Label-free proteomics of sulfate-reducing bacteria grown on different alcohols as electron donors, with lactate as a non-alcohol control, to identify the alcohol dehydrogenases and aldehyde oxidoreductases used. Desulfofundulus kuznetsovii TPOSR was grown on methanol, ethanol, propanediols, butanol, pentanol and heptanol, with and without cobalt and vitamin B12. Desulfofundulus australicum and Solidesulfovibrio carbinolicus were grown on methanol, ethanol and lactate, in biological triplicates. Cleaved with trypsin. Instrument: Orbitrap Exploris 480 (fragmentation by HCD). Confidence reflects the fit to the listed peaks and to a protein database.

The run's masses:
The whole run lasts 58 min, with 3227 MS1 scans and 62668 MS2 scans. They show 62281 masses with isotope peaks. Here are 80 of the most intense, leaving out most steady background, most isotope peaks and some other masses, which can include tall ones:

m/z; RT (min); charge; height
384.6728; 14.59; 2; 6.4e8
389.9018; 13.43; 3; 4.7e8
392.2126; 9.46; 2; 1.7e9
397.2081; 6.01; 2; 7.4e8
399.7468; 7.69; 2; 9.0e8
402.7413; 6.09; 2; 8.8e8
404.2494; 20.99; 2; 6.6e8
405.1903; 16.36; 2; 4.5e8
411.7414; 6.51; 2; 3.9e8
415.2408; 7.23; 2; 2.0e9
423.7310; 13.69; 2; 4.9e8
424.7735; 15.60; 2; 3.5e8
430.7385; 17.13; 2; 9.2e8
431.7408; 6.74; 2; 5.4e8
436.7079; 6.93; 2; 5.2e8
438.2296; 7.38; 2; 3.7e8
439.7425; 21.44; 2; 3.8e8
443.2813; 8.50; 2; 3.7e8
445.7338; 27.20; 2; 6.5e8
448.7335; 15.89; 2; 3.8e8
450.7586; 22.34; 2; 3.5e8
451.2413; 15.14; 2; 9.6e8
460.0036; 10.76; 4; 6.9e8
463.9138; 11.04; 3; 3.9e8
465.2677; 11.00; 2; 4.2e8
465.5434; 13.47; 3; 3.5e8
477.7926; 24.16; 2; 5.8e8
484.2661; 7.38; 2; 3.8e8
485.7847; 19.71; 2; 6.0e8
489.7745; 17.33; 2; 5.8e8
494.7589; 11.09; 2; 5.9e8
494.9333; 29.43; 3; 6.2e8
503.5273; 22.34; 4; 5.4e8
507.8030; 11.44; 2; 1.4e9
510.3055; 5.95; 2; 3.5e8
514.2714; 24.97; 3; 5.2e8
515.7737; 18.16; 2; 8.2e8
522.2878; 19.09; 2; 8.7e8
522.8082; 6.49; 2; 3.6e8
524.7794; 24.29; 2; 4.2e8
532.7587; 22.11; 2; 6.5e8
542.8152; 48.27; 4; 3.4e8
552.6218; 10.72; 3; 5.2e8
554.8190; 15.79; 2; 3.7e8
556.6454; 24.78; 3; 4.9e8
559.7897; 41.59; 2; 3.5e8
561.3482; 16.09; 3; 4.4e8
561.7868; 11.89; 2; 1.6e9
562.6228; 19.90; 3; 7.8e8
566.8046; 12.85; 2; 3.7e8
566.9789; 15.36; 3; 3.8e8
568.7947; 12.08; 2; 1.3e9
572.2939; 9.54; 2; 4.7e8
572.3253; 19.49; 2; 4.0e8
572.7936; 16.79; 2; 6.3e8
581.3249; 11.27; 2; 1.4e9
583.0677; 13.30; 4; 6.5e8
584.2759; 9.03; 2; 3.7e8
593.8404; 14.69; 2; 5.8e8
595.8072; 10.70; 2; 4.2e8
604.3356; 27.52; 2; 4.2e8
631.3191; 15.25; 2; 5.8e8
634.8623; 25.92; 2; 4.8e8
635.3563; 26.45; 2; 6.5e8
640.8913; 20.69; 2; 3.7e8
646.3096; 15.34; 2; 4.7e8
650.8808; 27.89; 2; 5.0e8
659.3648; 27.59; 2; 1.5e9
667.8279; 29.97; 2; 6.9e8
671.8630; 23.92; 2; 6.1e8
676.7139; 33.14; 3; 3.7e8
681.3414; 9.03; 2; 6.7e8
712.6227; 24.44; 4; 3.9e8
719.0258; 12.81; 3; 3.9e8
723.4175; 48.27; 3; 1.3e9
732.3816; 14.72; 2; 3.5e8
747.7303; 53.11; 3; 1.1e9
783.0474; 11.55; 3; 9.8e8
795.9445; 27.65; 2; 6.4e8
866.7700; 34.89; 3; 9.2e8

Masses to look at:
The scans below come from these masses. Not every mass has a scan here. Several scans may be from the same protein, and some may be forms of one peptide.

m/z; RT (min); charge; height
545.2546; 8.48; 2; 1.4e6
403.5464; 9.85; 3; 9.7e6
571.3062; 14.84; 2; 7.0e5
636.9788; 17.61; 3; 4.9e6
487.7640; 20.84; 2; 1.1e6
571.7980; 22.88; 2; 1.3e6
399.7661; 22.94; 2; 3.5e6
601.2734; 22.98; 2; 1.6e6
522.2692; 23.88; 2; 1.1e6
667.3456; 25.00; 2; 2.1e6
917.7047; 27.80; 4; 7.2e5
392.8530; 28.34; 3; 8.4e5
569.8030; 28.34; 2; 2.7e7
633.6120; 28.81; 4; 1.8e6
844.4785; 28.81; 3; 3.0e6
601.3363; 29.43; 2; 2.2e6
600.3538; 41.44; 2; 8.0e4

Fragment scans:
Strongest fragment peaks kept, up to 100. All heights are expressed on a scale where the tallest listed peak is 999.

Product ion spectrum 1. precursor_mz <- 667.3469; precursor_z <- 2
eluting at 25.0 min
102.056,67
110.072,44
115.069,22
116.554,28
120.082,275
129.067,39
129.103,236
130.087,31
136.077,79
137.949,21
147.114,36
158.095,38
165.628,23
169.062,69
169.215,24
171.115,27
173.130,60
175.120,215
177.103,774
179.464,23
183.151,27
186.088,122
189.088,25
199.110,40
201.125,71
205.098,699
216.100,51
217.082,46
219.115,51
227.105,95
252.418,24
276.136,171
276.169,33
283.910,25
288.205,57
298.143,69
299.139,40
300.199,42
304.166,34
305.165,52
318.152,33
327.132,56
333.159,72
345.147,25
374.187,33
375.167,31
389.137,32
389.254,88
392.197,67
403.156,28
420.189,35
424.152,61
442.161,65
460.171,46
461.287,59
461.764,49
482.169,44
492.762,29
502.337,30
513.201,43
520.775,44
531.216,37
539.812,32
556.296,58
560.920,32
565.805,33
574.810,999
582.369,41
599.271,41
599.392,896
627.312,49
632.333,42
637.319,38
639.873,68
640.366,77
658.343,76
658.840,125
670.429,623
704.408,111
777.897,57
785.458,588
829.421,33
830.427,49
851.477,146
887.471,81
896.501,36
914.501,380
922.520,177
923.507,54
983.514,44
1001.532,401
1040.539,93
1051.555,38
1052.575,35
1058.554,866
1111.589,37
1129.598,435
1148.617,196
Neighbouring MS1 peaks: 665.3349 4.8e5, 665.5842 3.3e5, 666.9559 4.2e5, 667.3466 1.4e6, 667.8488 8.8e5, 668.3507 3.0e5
Peak labels: 102.056 imm. E; 120.082 imm. F; 129.067 internal-AG; 158.095 y1-NH3; 175.120 y1; 177.103 a2; 189.088 internal-SE-CO; 205.098 b2; 216.100 internal-AGS; 217.082 internal-SE; 219.115 internal-FA; 276.136 b3; 288.205 y2; 305.165 a4; 333.159 b4; 389.254 y3; 392.197 a5; 420.189 b5; 492.762 y9-NH3 2+; 502.337 y4; 520.775 y10-H2O 2+; 556.296 y11-H2O 2+; 582.369 y5-NH3; 599.392 y5; 658.343 precursor-H2O 2+; 670.429 y6; 785.458 y7; 914.501 y8; 983.514 y9-H2O; 1001.532 y9; 1040.539 y10-H2O; 1058.554 y10; 1111.589 y11-H2O; 1129.598 y11
Potential peptides:
1. GFAGSEDAPLTIR - 99%
Protein: Right-handed parallel beta-helix repeat-containing protein (C3Y92_17180, A0A4P6HNQ4, Solidesulfovibrio carbinolicus)

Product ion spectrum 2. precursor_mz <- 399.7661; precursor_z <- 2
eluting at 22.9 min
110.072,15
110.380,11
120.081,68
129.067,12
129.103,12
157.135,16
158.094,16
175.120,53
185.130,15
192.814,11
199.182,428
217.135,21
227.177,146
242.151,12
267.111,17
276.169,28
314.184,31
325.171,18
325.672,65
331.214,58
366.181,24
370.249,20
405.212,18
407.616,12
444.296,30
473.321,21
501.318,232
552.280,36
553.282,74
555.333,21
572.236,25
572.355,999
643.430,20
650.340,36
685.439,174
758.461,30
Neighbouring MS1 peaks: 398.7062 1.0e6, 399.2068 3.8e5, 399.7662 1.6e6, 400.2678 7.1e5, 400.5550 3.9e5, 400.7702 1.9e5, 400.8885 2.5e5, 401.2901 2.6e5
Peak labels: 129.067 internal-AG; 157.135 internal-LA-CO; 158.094 y1-NH3; 175.120 y1; 185.130 internal-LA; 199.182 a2; 227.177 b2; 242.151 internal-LAG; 314.184 y3-NH3; 331.214 y3; 444.296 y4; 501.318 y5; 555.333 y6-NH3; 572.355 y6; 685.439 y7
Potential peptides:
1. LLAGLGVR - 99%
Protein: Purine nucleoside phosphorylase (C3Y92_14730, A0A4P6HMJ1, Solidesulfovibrio carbinolicus)

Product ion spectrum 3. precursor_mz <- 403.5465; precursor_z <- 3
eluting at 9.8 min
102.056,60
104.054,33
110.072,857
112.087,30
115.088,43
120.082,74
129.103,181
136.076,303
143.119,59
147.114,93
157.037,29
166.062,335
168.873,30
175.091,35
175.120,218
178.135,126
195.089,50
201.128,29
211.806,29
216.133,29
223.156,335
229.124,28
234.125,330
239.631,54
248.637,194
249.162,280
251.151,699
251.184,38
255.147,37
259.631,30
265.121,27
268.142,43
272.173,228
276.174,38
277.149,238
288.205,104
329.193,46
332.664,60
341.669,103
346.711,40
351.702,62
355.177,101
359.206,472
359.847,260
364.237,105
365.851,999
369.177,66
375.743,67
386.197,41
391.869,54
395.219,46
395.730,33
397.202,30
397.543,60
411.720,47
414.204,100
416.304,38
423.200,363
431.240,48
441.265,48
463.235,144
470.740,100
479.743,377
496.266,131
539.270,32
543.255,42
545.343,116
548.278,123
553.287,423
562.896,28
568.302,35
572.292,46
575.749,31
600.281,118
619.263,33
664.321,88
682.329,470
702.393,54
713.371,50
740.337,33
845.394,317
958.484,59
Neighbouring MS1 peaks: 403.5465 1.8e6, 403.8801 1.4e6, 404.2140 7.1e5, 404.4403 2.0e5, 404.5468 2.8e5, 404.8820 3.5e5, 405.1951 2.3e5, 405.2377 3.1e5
Peak labels: 102.056 imm. E; 110.072 imm. H; 112.087 imm. R-NH3; 136.076 imm. Y; 175.120 y1; 195.089 internal-GH; 223.156 a2; 239.631 y4-H2O 2+; 248.637 y4 2+; 251.151 b2; 255.147 y2-NH3; 268.142 y5-H2O 2+; 272.173 y2; 277.149 y5 2+; 332.664 y6-H2O 2+; 341.669 y6 2+; 359.206 y3; 364.237 b3; 365.851 y9 3+; 397.543 precursor-H2O 3+; 423.200 y7 2+; 470.740 y8-H2O 2+; 479.743 y8 2+; 496.266 y4; 539.270 y9-H2O 2+; 548.278 y9 2+; 553.287 y5; 664.321 y6-H2O; 682.329 y6; 713.371 b6; 845.394 y7; 958.484 y8
Potential peptides:
1. LHLYEGHSPR - 99%
Protein: Purine nucleoside phosphorylase (C3Y92_14730, A0A4P6HMJ1, Solidesulfovibrio carbinolicus)

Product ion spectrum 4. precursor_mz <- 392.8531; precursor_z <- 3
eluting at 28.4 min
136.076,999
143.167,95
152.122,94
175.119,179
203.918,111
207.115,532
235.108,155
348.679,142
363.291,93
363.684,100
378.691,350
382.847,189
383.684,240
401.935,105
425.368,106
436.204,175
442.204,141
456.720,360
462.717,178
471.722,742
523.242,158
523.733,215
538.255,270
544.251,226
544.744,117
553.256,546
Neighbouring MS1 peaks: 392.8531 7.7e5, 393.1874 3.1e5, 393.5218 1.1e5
Peak labels: 136.076 imm. Y; 175.119 y1; 207.115 a2; 235.108 b2; 436.204 y7 2+; 462.717 y8-H2O 2+; 471.722 y8 2+; 544.251 y9-H2O 2+; 544.744 y9-NH3 2+; 553.256 y9 2+
Potential peptides:
1. AYADFPSIVR and a calcium ion in place of two protons (+37.947 Da), position not fixed by the fragments - 35%
2. something unlisted - 65%
Protein: S-adenosylmethionine synthase (metK, A0A4P6HGM5, Solidesulfovibrio carbinolicus), if the peptide is right

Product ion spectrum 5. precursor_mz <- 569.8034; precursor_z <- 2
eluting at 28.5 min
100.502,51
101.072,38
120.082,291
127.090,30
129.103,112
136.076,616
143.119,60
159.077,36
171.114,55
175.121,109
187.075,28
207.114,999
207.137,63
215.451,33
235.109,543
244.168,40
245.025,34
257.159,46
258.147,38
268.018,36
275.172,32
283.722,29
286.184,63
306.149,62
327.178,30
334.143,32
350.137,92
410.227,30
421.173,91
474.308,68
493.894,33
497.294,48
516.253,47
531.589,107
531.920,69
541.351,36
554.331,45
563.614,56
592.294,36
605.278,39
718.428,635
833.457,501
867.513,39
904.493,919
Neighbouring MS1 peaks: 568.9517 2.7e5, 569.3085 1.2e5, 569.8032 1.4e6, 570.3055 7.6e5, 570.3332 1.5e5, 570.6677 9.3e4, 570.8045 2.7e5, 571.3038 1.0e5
Peak labels: 120.082 imm. F; 136.076 imm. Y; 159.077 internal-AD-CO; 175.121 y1; 187.075 internal-AD; 207.114 a2; 235.109 b2; 257.159 y2-NH3; 286.184 y5 2+; 306.149 b3; 334.143 internal-ADF; 350.137 internal-YAD; 421.173 b4; 474.308 y4; 554.331 y5-NH3; 718.428 y6; 833.457 y7; 904.493 y8
Potential peptides:
1. AYADFPSIVR - 99%
Protein: S-adenosylmethionine synthase (metK, A0A4P6HGM5, Solidesulfovibrio carbinolicus)

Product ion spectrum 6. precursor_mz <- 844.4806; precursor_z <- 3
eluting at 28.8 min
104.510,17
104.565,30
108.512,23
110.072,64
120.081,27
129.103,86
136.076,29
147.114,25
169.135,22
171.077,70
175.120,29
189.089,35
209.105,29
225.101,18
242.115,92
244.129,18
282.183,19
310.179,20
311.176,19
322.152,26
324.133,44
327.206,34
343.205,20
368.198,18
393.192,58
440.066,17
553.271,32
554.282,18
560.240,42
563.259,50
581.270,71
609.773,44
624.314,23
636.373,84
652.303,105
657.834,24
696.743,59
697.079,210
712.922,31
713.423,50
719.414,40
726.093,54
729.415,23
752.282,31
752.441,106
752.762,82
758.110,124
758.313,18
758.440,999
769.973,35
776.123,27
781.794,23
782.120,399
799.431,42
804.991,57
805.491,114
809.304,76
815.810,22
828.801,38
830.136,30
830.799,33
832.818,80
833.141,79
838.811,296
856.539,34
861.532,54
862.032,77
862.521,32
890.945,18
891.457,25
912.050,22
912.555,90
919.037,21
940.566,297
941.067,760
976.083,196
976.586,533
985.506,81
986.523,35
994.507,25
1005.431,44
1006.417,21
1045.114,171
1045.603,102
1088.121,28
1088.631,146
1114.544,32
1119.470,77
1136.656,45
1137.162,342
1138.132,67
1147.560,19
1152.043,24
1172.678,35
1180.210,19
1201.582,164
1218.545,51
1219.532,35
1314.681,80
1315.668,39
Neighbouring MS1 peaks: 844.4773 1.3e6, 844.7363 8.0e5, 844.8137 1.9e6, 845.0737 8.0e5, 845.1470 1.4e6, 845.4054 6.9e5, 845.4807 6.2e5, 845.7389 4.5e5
Peak labels: 110.072 imm. H; 171.077 b2-H2O; 175.120 y1; 189.089 b2; 242.115 b3-H2O; 563.259 b6-H2O; 581.270 b6; 624.314 a7; 652.303 b7; 712.922 y14 2+; 713.423 y14 2+ iso1; 758.110 y23 3+; 804.991 y16 2+; 838.811 precursor-NH3 3+; 856.539 y8; 861.532 y17 2+; 862.032 y17 2+ iso1; 912.050 y18 2+; 940.566 y19 2+; 976.083 y20 2+; 994.507 b11; 1088.121 y22 2+; 1136.656 y23 2+
Potential peptides:
1. STAPSHAGTLALGNIAGRPTLLLSGR - 90%
Protein: Purine nucleoside phosphorylase (C3Y92_14730, A0A4P6HMJ1, Solidesulfovibrio carbinolicus)

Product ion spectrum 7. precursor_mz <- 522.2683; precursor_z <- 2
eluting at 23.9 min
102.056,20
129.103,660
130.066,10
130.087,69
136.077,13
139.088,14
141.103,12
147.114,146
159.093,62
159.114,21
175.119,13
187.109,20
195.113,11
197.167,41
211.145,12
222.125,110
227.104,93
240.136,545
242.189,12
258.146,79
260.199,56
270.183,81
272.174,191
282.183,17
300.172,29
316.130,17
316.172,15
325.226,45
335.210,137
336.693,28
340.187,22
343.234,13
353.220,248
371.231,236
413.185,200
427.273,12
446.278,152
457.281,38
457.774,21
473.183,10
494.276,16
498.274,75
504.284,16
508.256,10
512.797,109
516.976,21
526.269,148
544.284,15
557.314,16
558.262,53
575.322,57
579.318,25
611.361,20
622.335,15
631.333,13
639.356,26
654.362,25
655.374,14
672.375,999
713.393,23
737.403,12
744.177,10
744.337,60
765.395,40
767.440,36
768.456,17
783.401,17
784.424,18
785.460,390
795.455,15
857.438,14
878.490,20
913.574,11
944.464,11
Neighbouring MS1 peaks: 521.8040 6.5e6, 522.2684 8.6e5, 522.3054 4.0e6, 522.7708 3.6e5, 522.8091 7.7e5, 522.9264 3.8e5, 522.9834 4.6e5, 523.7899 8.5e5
Peak labels: 159.093 imm. W; 159.114 a2; 175.119 y1; 187.109 b2; 272.174 y2; 282.183 b3-H2O; 558.262 y5; 744.337 y6; 857.438 y7; 944.464 y8
Potential peptides:
1. VSLWGNDPR - 90%
Protein: Right-handed parallel beta-helix repeat-containing protein (C3Y92_17180, A0A4P6HNQ4, Solidesulfovibrio carbinolicus)
Probable second peptide in the scan: EKLPEWLK (2+), giving 147.114 y1; 258.146 b2; 260.199 y2; 371.231 b3; 446.278 y3; 575.322 y4; 672.375 y5; 785.460 y6

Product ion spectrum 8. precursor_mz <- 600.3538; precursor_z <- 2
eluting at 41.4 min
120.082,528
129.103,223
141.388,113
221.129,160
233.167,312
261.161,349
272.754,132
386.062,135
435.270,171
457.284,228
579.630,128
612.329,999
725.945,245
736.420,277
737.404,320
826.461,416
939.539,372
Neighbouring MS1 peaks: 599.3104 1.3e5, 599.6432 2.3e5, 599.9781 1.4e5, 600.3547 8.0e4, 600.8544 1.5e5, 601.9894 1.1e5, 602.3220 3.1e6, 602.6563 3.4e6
Peak labels: 120.082 imm. F; 233.167 a2; 261.161 b2; 457.284 b4-H2O; 612.329 y5; 826.461 y7; 939.539 y8
Potential peptides:
1. LFLTIPGPWR - 85%
2. something unlisted - 15%
Protein: Right-handed parallel beta-helix repeat-containing protein (C3Y92_17180, A0A4P6HNQ4, Solidesulfovibrio carbinolicus)

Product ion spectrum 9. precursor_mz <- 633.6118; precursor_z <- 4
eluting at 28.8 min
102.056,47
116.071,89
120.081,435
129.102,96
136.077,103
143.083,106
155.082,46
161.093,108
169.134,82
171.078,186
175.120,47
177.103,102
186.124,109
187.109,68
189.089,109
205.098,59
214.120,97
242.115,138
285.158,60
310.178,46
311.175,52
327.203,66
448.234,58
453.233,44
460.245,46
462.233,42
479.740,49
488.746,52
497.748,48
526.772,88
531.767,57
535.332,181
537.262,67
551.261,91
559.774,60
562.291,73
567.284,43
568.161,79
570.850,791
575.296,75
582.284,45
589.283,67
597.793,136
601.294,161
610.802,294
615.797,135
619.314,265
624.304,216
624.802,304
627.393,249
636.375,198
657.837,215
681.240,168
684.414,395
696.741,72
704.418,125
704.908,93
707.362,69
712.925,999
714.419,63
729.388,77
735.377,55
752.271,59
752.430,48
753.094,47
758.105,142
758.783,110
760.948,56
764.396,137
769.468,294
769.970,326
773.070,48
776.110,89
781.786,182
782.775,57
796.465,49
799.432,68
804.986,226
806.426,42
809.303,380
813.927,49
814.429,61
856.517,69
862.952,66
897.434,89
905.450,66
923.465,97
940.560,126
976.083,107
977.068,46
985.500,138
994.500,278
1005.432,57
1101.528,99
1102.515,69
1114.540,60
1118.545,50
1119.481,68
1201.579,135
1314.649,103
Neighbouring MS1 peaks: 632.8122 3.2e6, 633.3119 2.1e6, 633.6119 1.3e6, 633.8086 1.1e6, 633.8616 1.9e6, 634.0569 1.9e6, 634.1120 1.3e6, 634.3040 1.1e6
Same neutral mass as scan 6, in a different charge state and at about the same time. The peaks in common include that scan's b2, b11, y1, y14 2+, y16 2+, y19 2+, y20 2+ and y23 3+.
Peak labels: 161.093 a2; 171.078 b2-H2O; 175.120 y1; 189.089 b2; 242.115 b3-H2O; 285.158 internal-LGN; 453.233 b10-H2O 2+; 462.233 b10 2+; 488.746 b11-H2O 2+; 535.332 y10 2+; 551.261 internal-PSHAGT; 570.850 y11 2+; 627.393 y12 2+; 684.414 y13 2+; 696.741 y21 3+; 704.418 y14-NH3 2+; 712.925 y14 2+; 758.105 y23 3+; 760.948 y15-NH3 2+; 769.468 y15 2+; 769.970 y15 2+ iso1; 781.786 y24 3+; 796.465 y16-NH3 2+; 804.986 y16 2+; 905.450 b10-H2O; 923.465 b10; 940.560 y19 2+; 976.083 y20 2+; 994.500 b11
Potential peptides:
1. STAPSHAGTLALGNIAGRPTLLLSGR - 99%
Protein: Purine nucleoside phosphorylase (C3Y92_14730, A0A4P6HMJ1, Solidesulfovibrio carbinolicus)

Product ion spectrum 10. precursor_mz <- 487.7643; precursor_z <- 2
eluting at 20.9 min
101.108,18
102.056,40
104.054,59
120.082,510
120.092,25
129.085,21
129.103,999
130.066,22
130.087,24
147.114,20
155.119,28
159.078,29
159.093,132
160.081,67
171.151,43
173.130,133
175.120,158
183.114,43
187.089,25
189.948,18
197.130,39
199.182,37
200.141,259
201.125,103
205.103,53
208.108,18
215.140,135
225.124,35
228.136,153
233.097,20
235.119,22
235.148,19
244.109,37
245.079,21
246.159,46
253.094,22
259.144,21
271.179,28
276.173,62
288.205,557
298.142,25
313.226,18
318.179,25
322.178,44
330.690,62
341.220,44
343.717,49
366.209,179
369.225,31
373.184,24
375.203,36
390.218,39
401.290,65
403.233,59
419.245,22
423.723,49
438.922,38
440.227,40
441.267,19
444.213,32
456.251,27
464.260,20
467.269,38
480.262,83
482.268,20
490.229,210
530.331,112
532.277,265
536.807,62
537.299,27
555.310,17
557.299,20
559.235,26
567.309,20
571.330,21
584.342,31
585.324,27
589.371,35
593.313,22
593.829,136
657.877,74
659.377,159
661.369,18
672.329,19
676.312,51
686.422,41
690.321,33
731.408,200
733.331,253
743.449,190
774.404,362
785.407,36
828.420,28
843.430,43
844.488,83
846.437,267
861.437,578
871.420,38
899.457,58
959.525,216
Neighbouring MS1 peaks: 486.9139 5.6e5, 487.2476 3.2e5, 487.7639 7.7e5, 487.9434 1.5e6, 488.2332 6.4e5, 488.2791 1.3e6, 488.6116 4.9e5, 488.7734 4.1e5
Peak labels: 102.056 imm. E; 173.130 a2; 175.120 y1; 183.114 b2-H2O; 201.125 b2; 271.179 y2-NH3; 288.205 y2; 298.142 b3-H2O; 401.290 y3; 530.331 y4; 659.377 y5; 774.404 y6; 843.430 y7-H2O; 861.437 y7
Potential peptides:
1. LSDEELLR - 99%
Protein: Iron ABC transporter substrate-binding protein (C3Y92_13820, A0A4P6HQC9, Solidesulfovibrio carbinolicus)
Probable second peptide in the scan: FKNLLDAKEDLR (3+), giving 276.173 b2; 390.218 b3; 403.233 y3; 532.277 y4; 731.408 b6; 846.437 y7; 959.525 y8

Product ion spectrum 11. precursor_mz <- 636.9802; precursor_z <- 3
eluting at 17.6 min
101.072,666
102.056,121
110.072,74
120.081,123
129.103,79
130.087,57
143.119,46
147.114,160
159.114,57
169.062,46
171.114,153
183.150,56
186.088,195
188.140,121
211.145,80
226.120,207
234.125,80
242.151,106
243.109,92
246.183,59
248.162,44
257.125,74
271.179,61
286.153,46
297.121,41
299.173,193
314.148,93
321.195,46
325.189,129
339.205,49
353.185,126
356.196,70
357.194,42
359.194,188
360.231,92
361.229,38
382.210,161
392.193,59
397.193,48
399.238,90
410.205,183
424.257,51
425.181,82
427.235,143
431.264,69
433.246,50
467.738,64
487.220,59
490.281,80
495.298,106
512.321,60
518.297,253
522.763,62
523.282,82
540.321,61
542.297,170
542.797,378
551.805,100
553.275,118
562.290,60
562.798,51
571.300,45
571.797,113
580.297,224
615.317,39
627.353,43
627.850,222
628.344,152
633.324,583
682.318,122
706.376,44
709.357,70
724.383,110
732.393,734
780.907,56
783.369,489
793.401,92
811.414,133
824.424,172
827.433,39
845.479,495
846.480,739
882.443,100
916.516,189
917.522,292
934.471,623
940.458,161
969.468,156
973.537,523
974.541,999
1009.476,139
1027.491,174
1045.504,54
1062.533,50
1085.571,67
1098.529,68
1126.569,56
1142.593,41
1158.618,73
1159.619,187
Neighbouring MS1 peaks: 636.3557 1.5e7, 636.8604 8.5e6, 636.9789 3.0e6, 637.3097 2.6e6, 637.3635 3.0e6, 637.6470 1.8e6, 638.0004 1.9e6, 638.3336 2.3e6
Peak labels: 102.056 imm. E; 110.072 imm. H; 120.081 imm. F; 129.103 y1-H2O; 130.087 y1-NH3; 147.114 y1; 359.194 y3; 392.193 y7 2+; 490.281 b4; 553.275 y5; 682.318 y6; 706.376 b6-H2O; 724.383 b6; 783.369 y7; 793.401 b7-H2O; 811.414 b7; 882.443 y8; 940.458 b8; 969.468 y9; 1009.476 b9-H2O; 1027.491 b9; 1126.569 b10
Potential peptides:
1. GRYLFSSESVTEGHPDK - 99%
Protein: S-adenosylmethionine synthase (metK, A0A4P6HGM5, Solidesulfovibrio carbinolicus)
Probable second peptide in the scan: LGQGALVDSANVK (2+), giving 171.114 b2; 246.183 y2; 299.173 b3; 356.196 b4; 427.235 b5; 431.264 y4; 518.297 y5; 540.321 b6; 633.324 y6; 732.393 y7; 845.479 y8; 916.516 y9; 973.537 y10; 1158.618 y12

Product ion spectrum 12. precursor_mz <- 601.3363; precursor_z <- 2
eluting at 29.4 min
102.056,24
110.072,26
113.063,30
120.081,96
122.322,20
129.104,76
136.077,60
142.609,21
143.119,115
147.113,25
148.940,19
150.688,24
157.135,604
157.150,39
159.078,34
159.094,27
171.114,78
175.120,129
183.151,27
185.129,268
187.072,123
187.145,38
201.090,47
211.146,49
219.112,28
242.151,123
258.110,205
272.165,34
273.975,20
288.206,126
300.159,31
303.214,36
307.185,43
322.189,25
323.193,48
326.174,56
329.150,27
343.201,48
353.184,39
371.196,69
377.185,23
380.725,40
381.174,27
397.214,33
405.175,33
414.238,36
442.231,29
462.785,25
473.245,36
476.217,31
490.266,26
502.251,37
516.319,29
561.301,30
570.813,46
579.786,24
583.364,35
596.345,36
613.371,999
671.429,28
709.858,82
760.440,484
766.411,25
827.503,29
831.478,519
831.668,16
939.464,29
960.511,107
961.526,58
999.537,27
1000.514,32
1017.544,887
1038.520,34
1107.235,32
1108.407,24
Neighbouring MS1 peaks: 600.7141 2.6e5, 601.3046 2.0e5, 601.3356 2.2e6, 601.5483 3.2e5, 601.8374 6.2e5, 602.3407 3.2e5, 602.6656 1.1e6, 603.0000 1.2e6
Peak labels: 102.056 imm. E; 120.081 imm. F; 143.119 internal-LG-CO; 157.135 a2; 159.078 internal-GE-CO; 171.114 internal-LG; 175.120 y1; 185.129 b2; 187.072 internal-GE; 201.090 internal-EA; 219.112 internal-AF; 242.151 b3; 258.110 internal-GEA; 288.206 y2; 300.159 internal-LGE; 307.185 y5 2+; 326.174 internal-PVE; 343.201 a4; 353.184 b4-H2O; 371.196 b4; 380.725 y6 2+; 414.238 a5; 442.231 b5; 473.245 internal-FPVE; 516.319 y4; 596.345 y5-NH3; 613.371 y5; 760.440 y6; 831.478 y7; 960.511 y8; 999.537 y9-H2O; 1000.514 y9-NH3; 1017.544 y9
Potential peptides:
1. ALGEAFPVEIR - 99%
Protein: Right-handed parallel beta-helix repeat-containing protein (C3Y92_17180, A0A4P6HNQ4, Solidesulfovibrio carbinolicus)

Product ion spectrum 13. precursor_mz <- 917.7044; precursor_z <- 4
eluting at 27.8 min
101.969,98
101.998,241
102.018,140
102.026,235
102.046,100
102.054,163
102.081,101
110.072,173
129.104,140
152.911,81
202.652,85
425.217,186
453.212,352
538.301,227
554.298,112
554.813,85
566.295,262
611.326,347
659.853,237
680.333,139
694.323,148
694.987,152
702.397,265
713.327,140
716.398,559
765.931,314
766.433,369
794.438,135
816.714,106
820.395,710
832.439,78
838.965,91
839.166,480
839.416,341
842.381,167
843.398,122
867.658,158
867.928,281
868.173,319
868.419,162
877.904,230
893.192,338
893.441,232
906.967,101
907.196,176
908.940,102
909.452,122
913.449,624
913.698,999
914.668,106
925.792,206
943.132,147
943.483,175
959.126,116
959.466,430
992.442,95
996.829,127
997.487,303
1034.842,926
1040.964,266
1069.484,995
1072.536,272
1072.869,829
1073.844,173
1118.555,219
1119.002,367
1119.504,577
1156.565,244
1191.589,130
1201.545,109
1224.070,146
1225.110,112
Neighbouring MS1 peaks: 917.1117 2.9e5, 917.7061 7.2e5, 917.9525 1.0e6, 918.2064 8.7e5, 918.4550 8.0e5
Peak labels: 110.072 imm. H; 425.217 y3; 453.212 b4; 538.301 a5; 554.298 b10 2+; 566.295 b5; 611.326 b11 2+; 659.853 b12 2+; 680.333 b6; 694.323 y6-NH3; 713.327 y20 3+; 716.398 b13 2+; 765.931 b14 2+; 766.433 b14 2+ iso1; 794.438 b15 2+; 820.395 y15 2+; 842.381 y7; 877.904 y16 2+; 913.449 precursor-NH3 4+; 913.698 precursor-NH3 4+ iso1; 959.126 y27 3+; 992.442 y18 2+; 996.829 y28 3+; 1034.842 y29 3+; 1040.964 y19 2+; 1069.484 y20 2+; 1072.536 y30 3+; 1072.869 y30 3+ iso1; 1119.002 y21 2+; 1119.504 y21 2+ iso1; 1156.565 y32 3+; 1201.545 y10; 1224.070 y23 2+; 1225.110 b24-H2O 2+
Potential peptides:
1. VTDHINLTGRNPLVGPNDDGAGPRFPDMSQAYSR - 99%
Protein: Purine nucleoside phosphorylase (C3Y92_14730, A0A4P6HMJ1, Solidesulfovibrio carbinolicus)

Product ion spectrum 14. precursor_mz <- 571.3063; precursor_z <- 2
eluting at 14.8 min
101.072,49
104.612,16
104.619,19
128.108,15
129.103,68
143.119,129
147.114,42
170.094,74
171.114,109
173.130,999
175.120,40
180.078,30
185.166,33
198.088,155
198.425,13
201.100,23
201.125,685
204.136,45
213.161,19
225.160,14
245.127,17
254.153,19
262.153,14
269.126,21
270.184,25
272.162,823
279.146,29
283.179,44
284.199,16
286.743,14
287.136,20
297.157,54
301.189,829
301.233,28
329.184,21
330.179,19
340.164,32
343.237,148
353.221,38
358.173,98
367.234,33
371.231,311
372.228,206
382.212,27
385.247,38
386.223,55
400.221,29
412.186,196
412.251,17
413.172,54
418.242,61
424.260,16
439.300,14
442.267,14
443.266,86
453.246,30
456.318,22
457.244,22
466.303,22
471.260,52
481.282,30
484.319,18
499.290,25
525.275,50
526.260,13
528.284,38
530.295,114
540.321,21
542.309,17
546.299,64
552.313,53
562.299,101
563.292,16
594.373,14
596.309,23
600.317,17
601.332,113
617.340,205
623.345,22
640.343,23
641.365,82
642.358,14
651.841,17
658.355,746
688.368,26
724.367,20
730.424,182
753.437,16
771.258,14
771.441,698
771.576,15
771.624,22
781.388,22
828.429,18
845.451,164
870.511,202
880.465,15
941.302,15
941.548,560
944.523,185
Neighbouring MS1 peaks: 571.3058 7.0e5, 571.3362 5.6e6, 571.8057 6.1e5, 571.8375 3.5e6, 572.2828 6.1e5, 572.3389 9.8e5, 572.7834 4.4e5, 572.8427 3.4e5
Peak labels: 101.072 a1; 170.094 a2; 175.120 y1; 180.078 b2-H2O; 198.088 b2; 245.127 y2-NH3; 262.153 y2; 279.146 b3-H2O; 297.157 b3; 412.186 b4; 418.242 y4; 525.275 b5; 546.299 y5; 562.299 precursor-H2O 2+; 596.309 b6; 600.317 y6-NH3; 617.340 y6; 724.367 b7; 730.424 y7; 781.388 b8; 828.429 y8-NH3; 845.451 y8; 880.465 b9; 944.523 y9
Potential peptides:
1. QS[Dehydrated]VDIAQGVSR - 90%
Protein: S-adenosylmethionine synthase (metK, A0A4P6HGM5, Solidesulfovibrio carbinolicus)

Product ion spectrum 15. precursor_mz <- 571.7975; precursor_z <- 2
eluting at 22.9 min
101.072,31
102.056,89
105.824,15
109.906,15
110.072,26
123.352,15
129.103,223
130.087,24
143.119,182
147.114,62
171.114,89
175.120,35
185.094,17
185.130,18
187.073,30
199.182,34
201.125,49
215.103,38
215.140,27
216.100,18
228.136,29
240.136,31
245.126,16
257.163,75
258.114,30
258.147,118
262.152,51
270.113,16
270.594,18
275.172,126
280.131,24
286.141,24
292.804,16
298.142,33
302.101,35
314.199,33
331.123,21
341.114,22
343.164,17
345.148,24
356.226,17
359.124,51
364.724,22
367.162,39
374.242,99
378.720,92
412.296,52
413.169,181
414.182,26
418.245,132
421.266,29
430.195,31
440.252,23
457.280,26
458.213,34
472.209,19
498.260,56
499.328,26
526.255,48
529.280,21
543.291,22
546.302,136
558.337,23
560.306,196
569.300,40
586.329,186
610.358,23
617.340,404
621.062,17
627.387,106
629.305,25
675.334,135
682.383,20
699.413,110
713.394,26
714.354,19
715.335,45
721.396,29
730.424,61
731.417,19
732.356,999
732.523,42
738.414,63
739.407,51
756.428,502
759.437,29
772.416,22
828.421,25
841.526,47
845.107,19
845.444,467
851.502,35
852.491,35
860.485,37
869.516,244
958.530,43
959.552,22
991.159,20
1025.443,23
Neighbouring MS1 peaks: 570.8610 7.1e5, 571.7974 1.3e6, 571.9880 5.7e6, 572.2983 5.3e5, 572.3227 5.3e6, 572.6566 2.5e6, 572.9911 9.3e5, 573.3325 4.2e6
Relative to scan 14, the neutral mass is about 0.98 Da heavier. Recurring here: that scan's y1, y2, y4, y5, y6, y7 and y8. Moved by the same mass: that scan's b3 to 298.142, b4 to 413.169, b5 to 526.255.
Peak labels: 101.072 imm. Q; 175.120 y1; 245.126 y2-NH3; 262.152 y2; 280.131 b3-H2O; 298.142 b3; 413.169 b4; 418.245 y4; 498.260 a5; 526.255 b5; 529.280 y5-NH3; 546.302 y5; 617.340 y6; 713.394 y7-NH3; 730.424 y7; 828.421 y8-NH3; 845.444 y8
Potential peptides:
1. [Gln->pyro-Glu]-QSVDIAQGVSR - 99%
Protein: S-adenosylmethionine synthase (metK, A0A4P6HGM5, Solidesulfovibrio carbinolicus)
Probable second peptide in the scan: AVKLSQELLGDGEVQK (3+), giving 147.114 y1; 171.114 b2; 275.172 y2; 374.242 y3; 412.296 b4; 499.328 b5; 560.306 y5; 627.387 b6; 675.334 y6; 732.356 y7; 756.428 b7; 869.516 b8; 958.530 y9

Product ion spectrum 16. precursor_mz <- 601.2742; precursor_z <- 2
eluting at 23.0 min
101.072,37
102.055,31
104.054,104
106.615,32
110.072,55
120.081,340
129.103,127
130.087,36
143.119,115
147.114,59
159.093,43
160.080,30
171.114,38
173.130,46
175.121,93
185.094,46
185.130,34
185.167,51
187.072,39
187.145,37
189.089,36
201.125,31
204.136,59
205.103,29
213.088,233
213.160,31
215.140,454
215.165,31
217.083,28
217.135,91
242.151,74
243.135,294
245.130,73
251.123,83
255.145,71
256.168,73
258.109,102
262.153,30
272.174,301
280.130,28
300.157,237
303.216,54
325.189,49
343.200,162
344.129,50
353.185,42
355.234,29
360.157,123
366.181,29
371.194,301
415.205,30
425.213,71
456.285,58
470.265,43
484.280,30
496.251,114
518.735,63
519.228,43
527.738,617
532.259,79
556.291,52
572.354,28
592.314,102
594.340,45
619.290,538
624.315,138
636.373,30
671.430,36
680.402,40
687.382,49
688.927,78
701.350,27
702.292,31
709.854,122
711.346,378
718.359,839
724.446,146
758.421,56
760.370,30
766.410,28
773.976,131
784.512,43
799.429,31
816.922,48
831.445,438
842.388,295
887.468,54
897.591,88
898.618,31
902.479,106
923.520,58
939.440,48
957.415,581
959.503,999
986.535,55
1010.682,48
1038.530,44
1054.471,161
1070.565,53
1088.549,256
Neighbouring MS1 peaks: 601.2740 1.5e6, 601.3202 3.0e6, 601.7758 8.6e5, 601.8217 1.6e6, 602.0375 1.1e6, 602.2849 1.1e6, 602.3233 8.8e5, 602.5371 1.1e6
Peak labels: 101.072 imm. Q; 104.054 imm. M; 120.081 imm. F; 175.121 y1; 217.135 a2; 245.130 b2; 262.153 y2; 344.129 internal-PDM; 360.157 b3; 425.213 y3; 496.251 y4; 518.735 y9-H2O 2+; 519.228 y9-NH3 2+; 527.738 y9 2+; 624.315 y5; 711.346 y6; 842.388 y7; 957.415 y8; 1054.471 y9
Potential peptides:
1. FPDMSQAYSR - 99%
Protein: Purine nucleoside phosphorylase (C3Y92_14730, A0A4P6HMJ1, Solidesulfovibrio carbinolicus)

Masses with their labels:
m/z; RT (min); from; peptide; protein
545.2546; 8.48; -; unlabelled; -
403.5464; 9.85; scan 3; LHLYEGHSPR; Purine nucleoside phosphorylase (A0A4P6HMJ1)
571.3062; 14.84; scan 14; QS[Dehydrated]VDIAQGVSR; metK
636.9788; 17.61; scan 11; GRYLFSSESVTEGHPDK; metK
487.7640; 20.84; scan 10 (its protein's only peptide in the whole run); LSDEELLR; Iron ABC transporter substrate-binding protein (A0A4P6HQC9) (rests on one peptide)
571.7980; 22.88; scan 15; [Gln->pyro-Glu]-QSVDIAQGVSR; metK
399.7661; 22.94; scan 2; LLAGLGVR; Purine nucleoside phosphorylase (A0A4P6HMJ1)
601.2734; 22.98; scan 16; FPDMSQAYSR; Purine nucleoside phosphorylase (A0A4P6HMJ1)
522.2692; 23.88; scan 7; VSLWGNDPR; Right-handed parallel beta-helix repeat-containing protein (A0A4P6HNQ4)
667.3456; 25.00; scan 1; GFAGSEDAPLTIR; Right-handed parallel beta-helix repeat-containing protein (A0A4P6HNQ4)
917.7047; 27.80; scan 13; VTDHINLTGRNPLVGPNDDGAGPRFPDMSQAYSR; Purine nucleoside phosphorylase (A0A4P6HMJ1)
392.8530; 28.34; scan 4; AYADFPSIVR, carrying a calcium ion in place of two protons (+37.947 Da) at an undetermined site (only a guess); metK, if the peptide is right
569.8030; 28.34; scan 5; AYADFPSIVR; metK
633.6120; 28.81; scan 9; STAPSHAGTLALGNIAGRPTLLLSGR; Purine nucleoside phosphorylase (A0A4P6HMJ1)
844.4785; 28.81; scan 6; STAPSHAGTLALGNIAGRPTLLLSGR; Purine nucleoside phosphorylase (A0A4P6HMJ1)
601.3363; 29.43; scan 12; ALGEAFPVEIR; Right-handed parallel beta-helix repeat-containing protein (A0A4P6HNQ4)
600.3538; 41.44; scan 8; LFLTIPGPWR; Right-handed parallel beta-helix repeat-containing protein (A0A4P6HNQ4)

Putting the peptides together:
- Scans 1, 7, 8 and 12: 4 peptides of Right-handed parallel beta-helix repeat-containing protein (C3Y92_17180, A0A4P6HNQ4, Solidesulfovibrio carbinolicus). These scans cover residues 57-80, 580-589 and 609-617 of its 635 residues.
- Scans 2, 3, 6, 9, 13 and 16: 5 peptides of Purine nucleoside phosphorylase (C3Y92_14730, A0A4P6HMJ1, Solidesulfovibrio carbinolicus). These scans cover residues 58-93, 101-108 and 131-164 of its 274 residues.
- Scans 5, 11, 14 and 15: 3 peptides of S-adenosylmethionine synthase (metK, A0A4P6HGM5, Solidesulfovibrio carbinolicus). These scans cover residues 6-22, 65-74 and 103-113 of its 389 residues. Scan 4 may belong here too.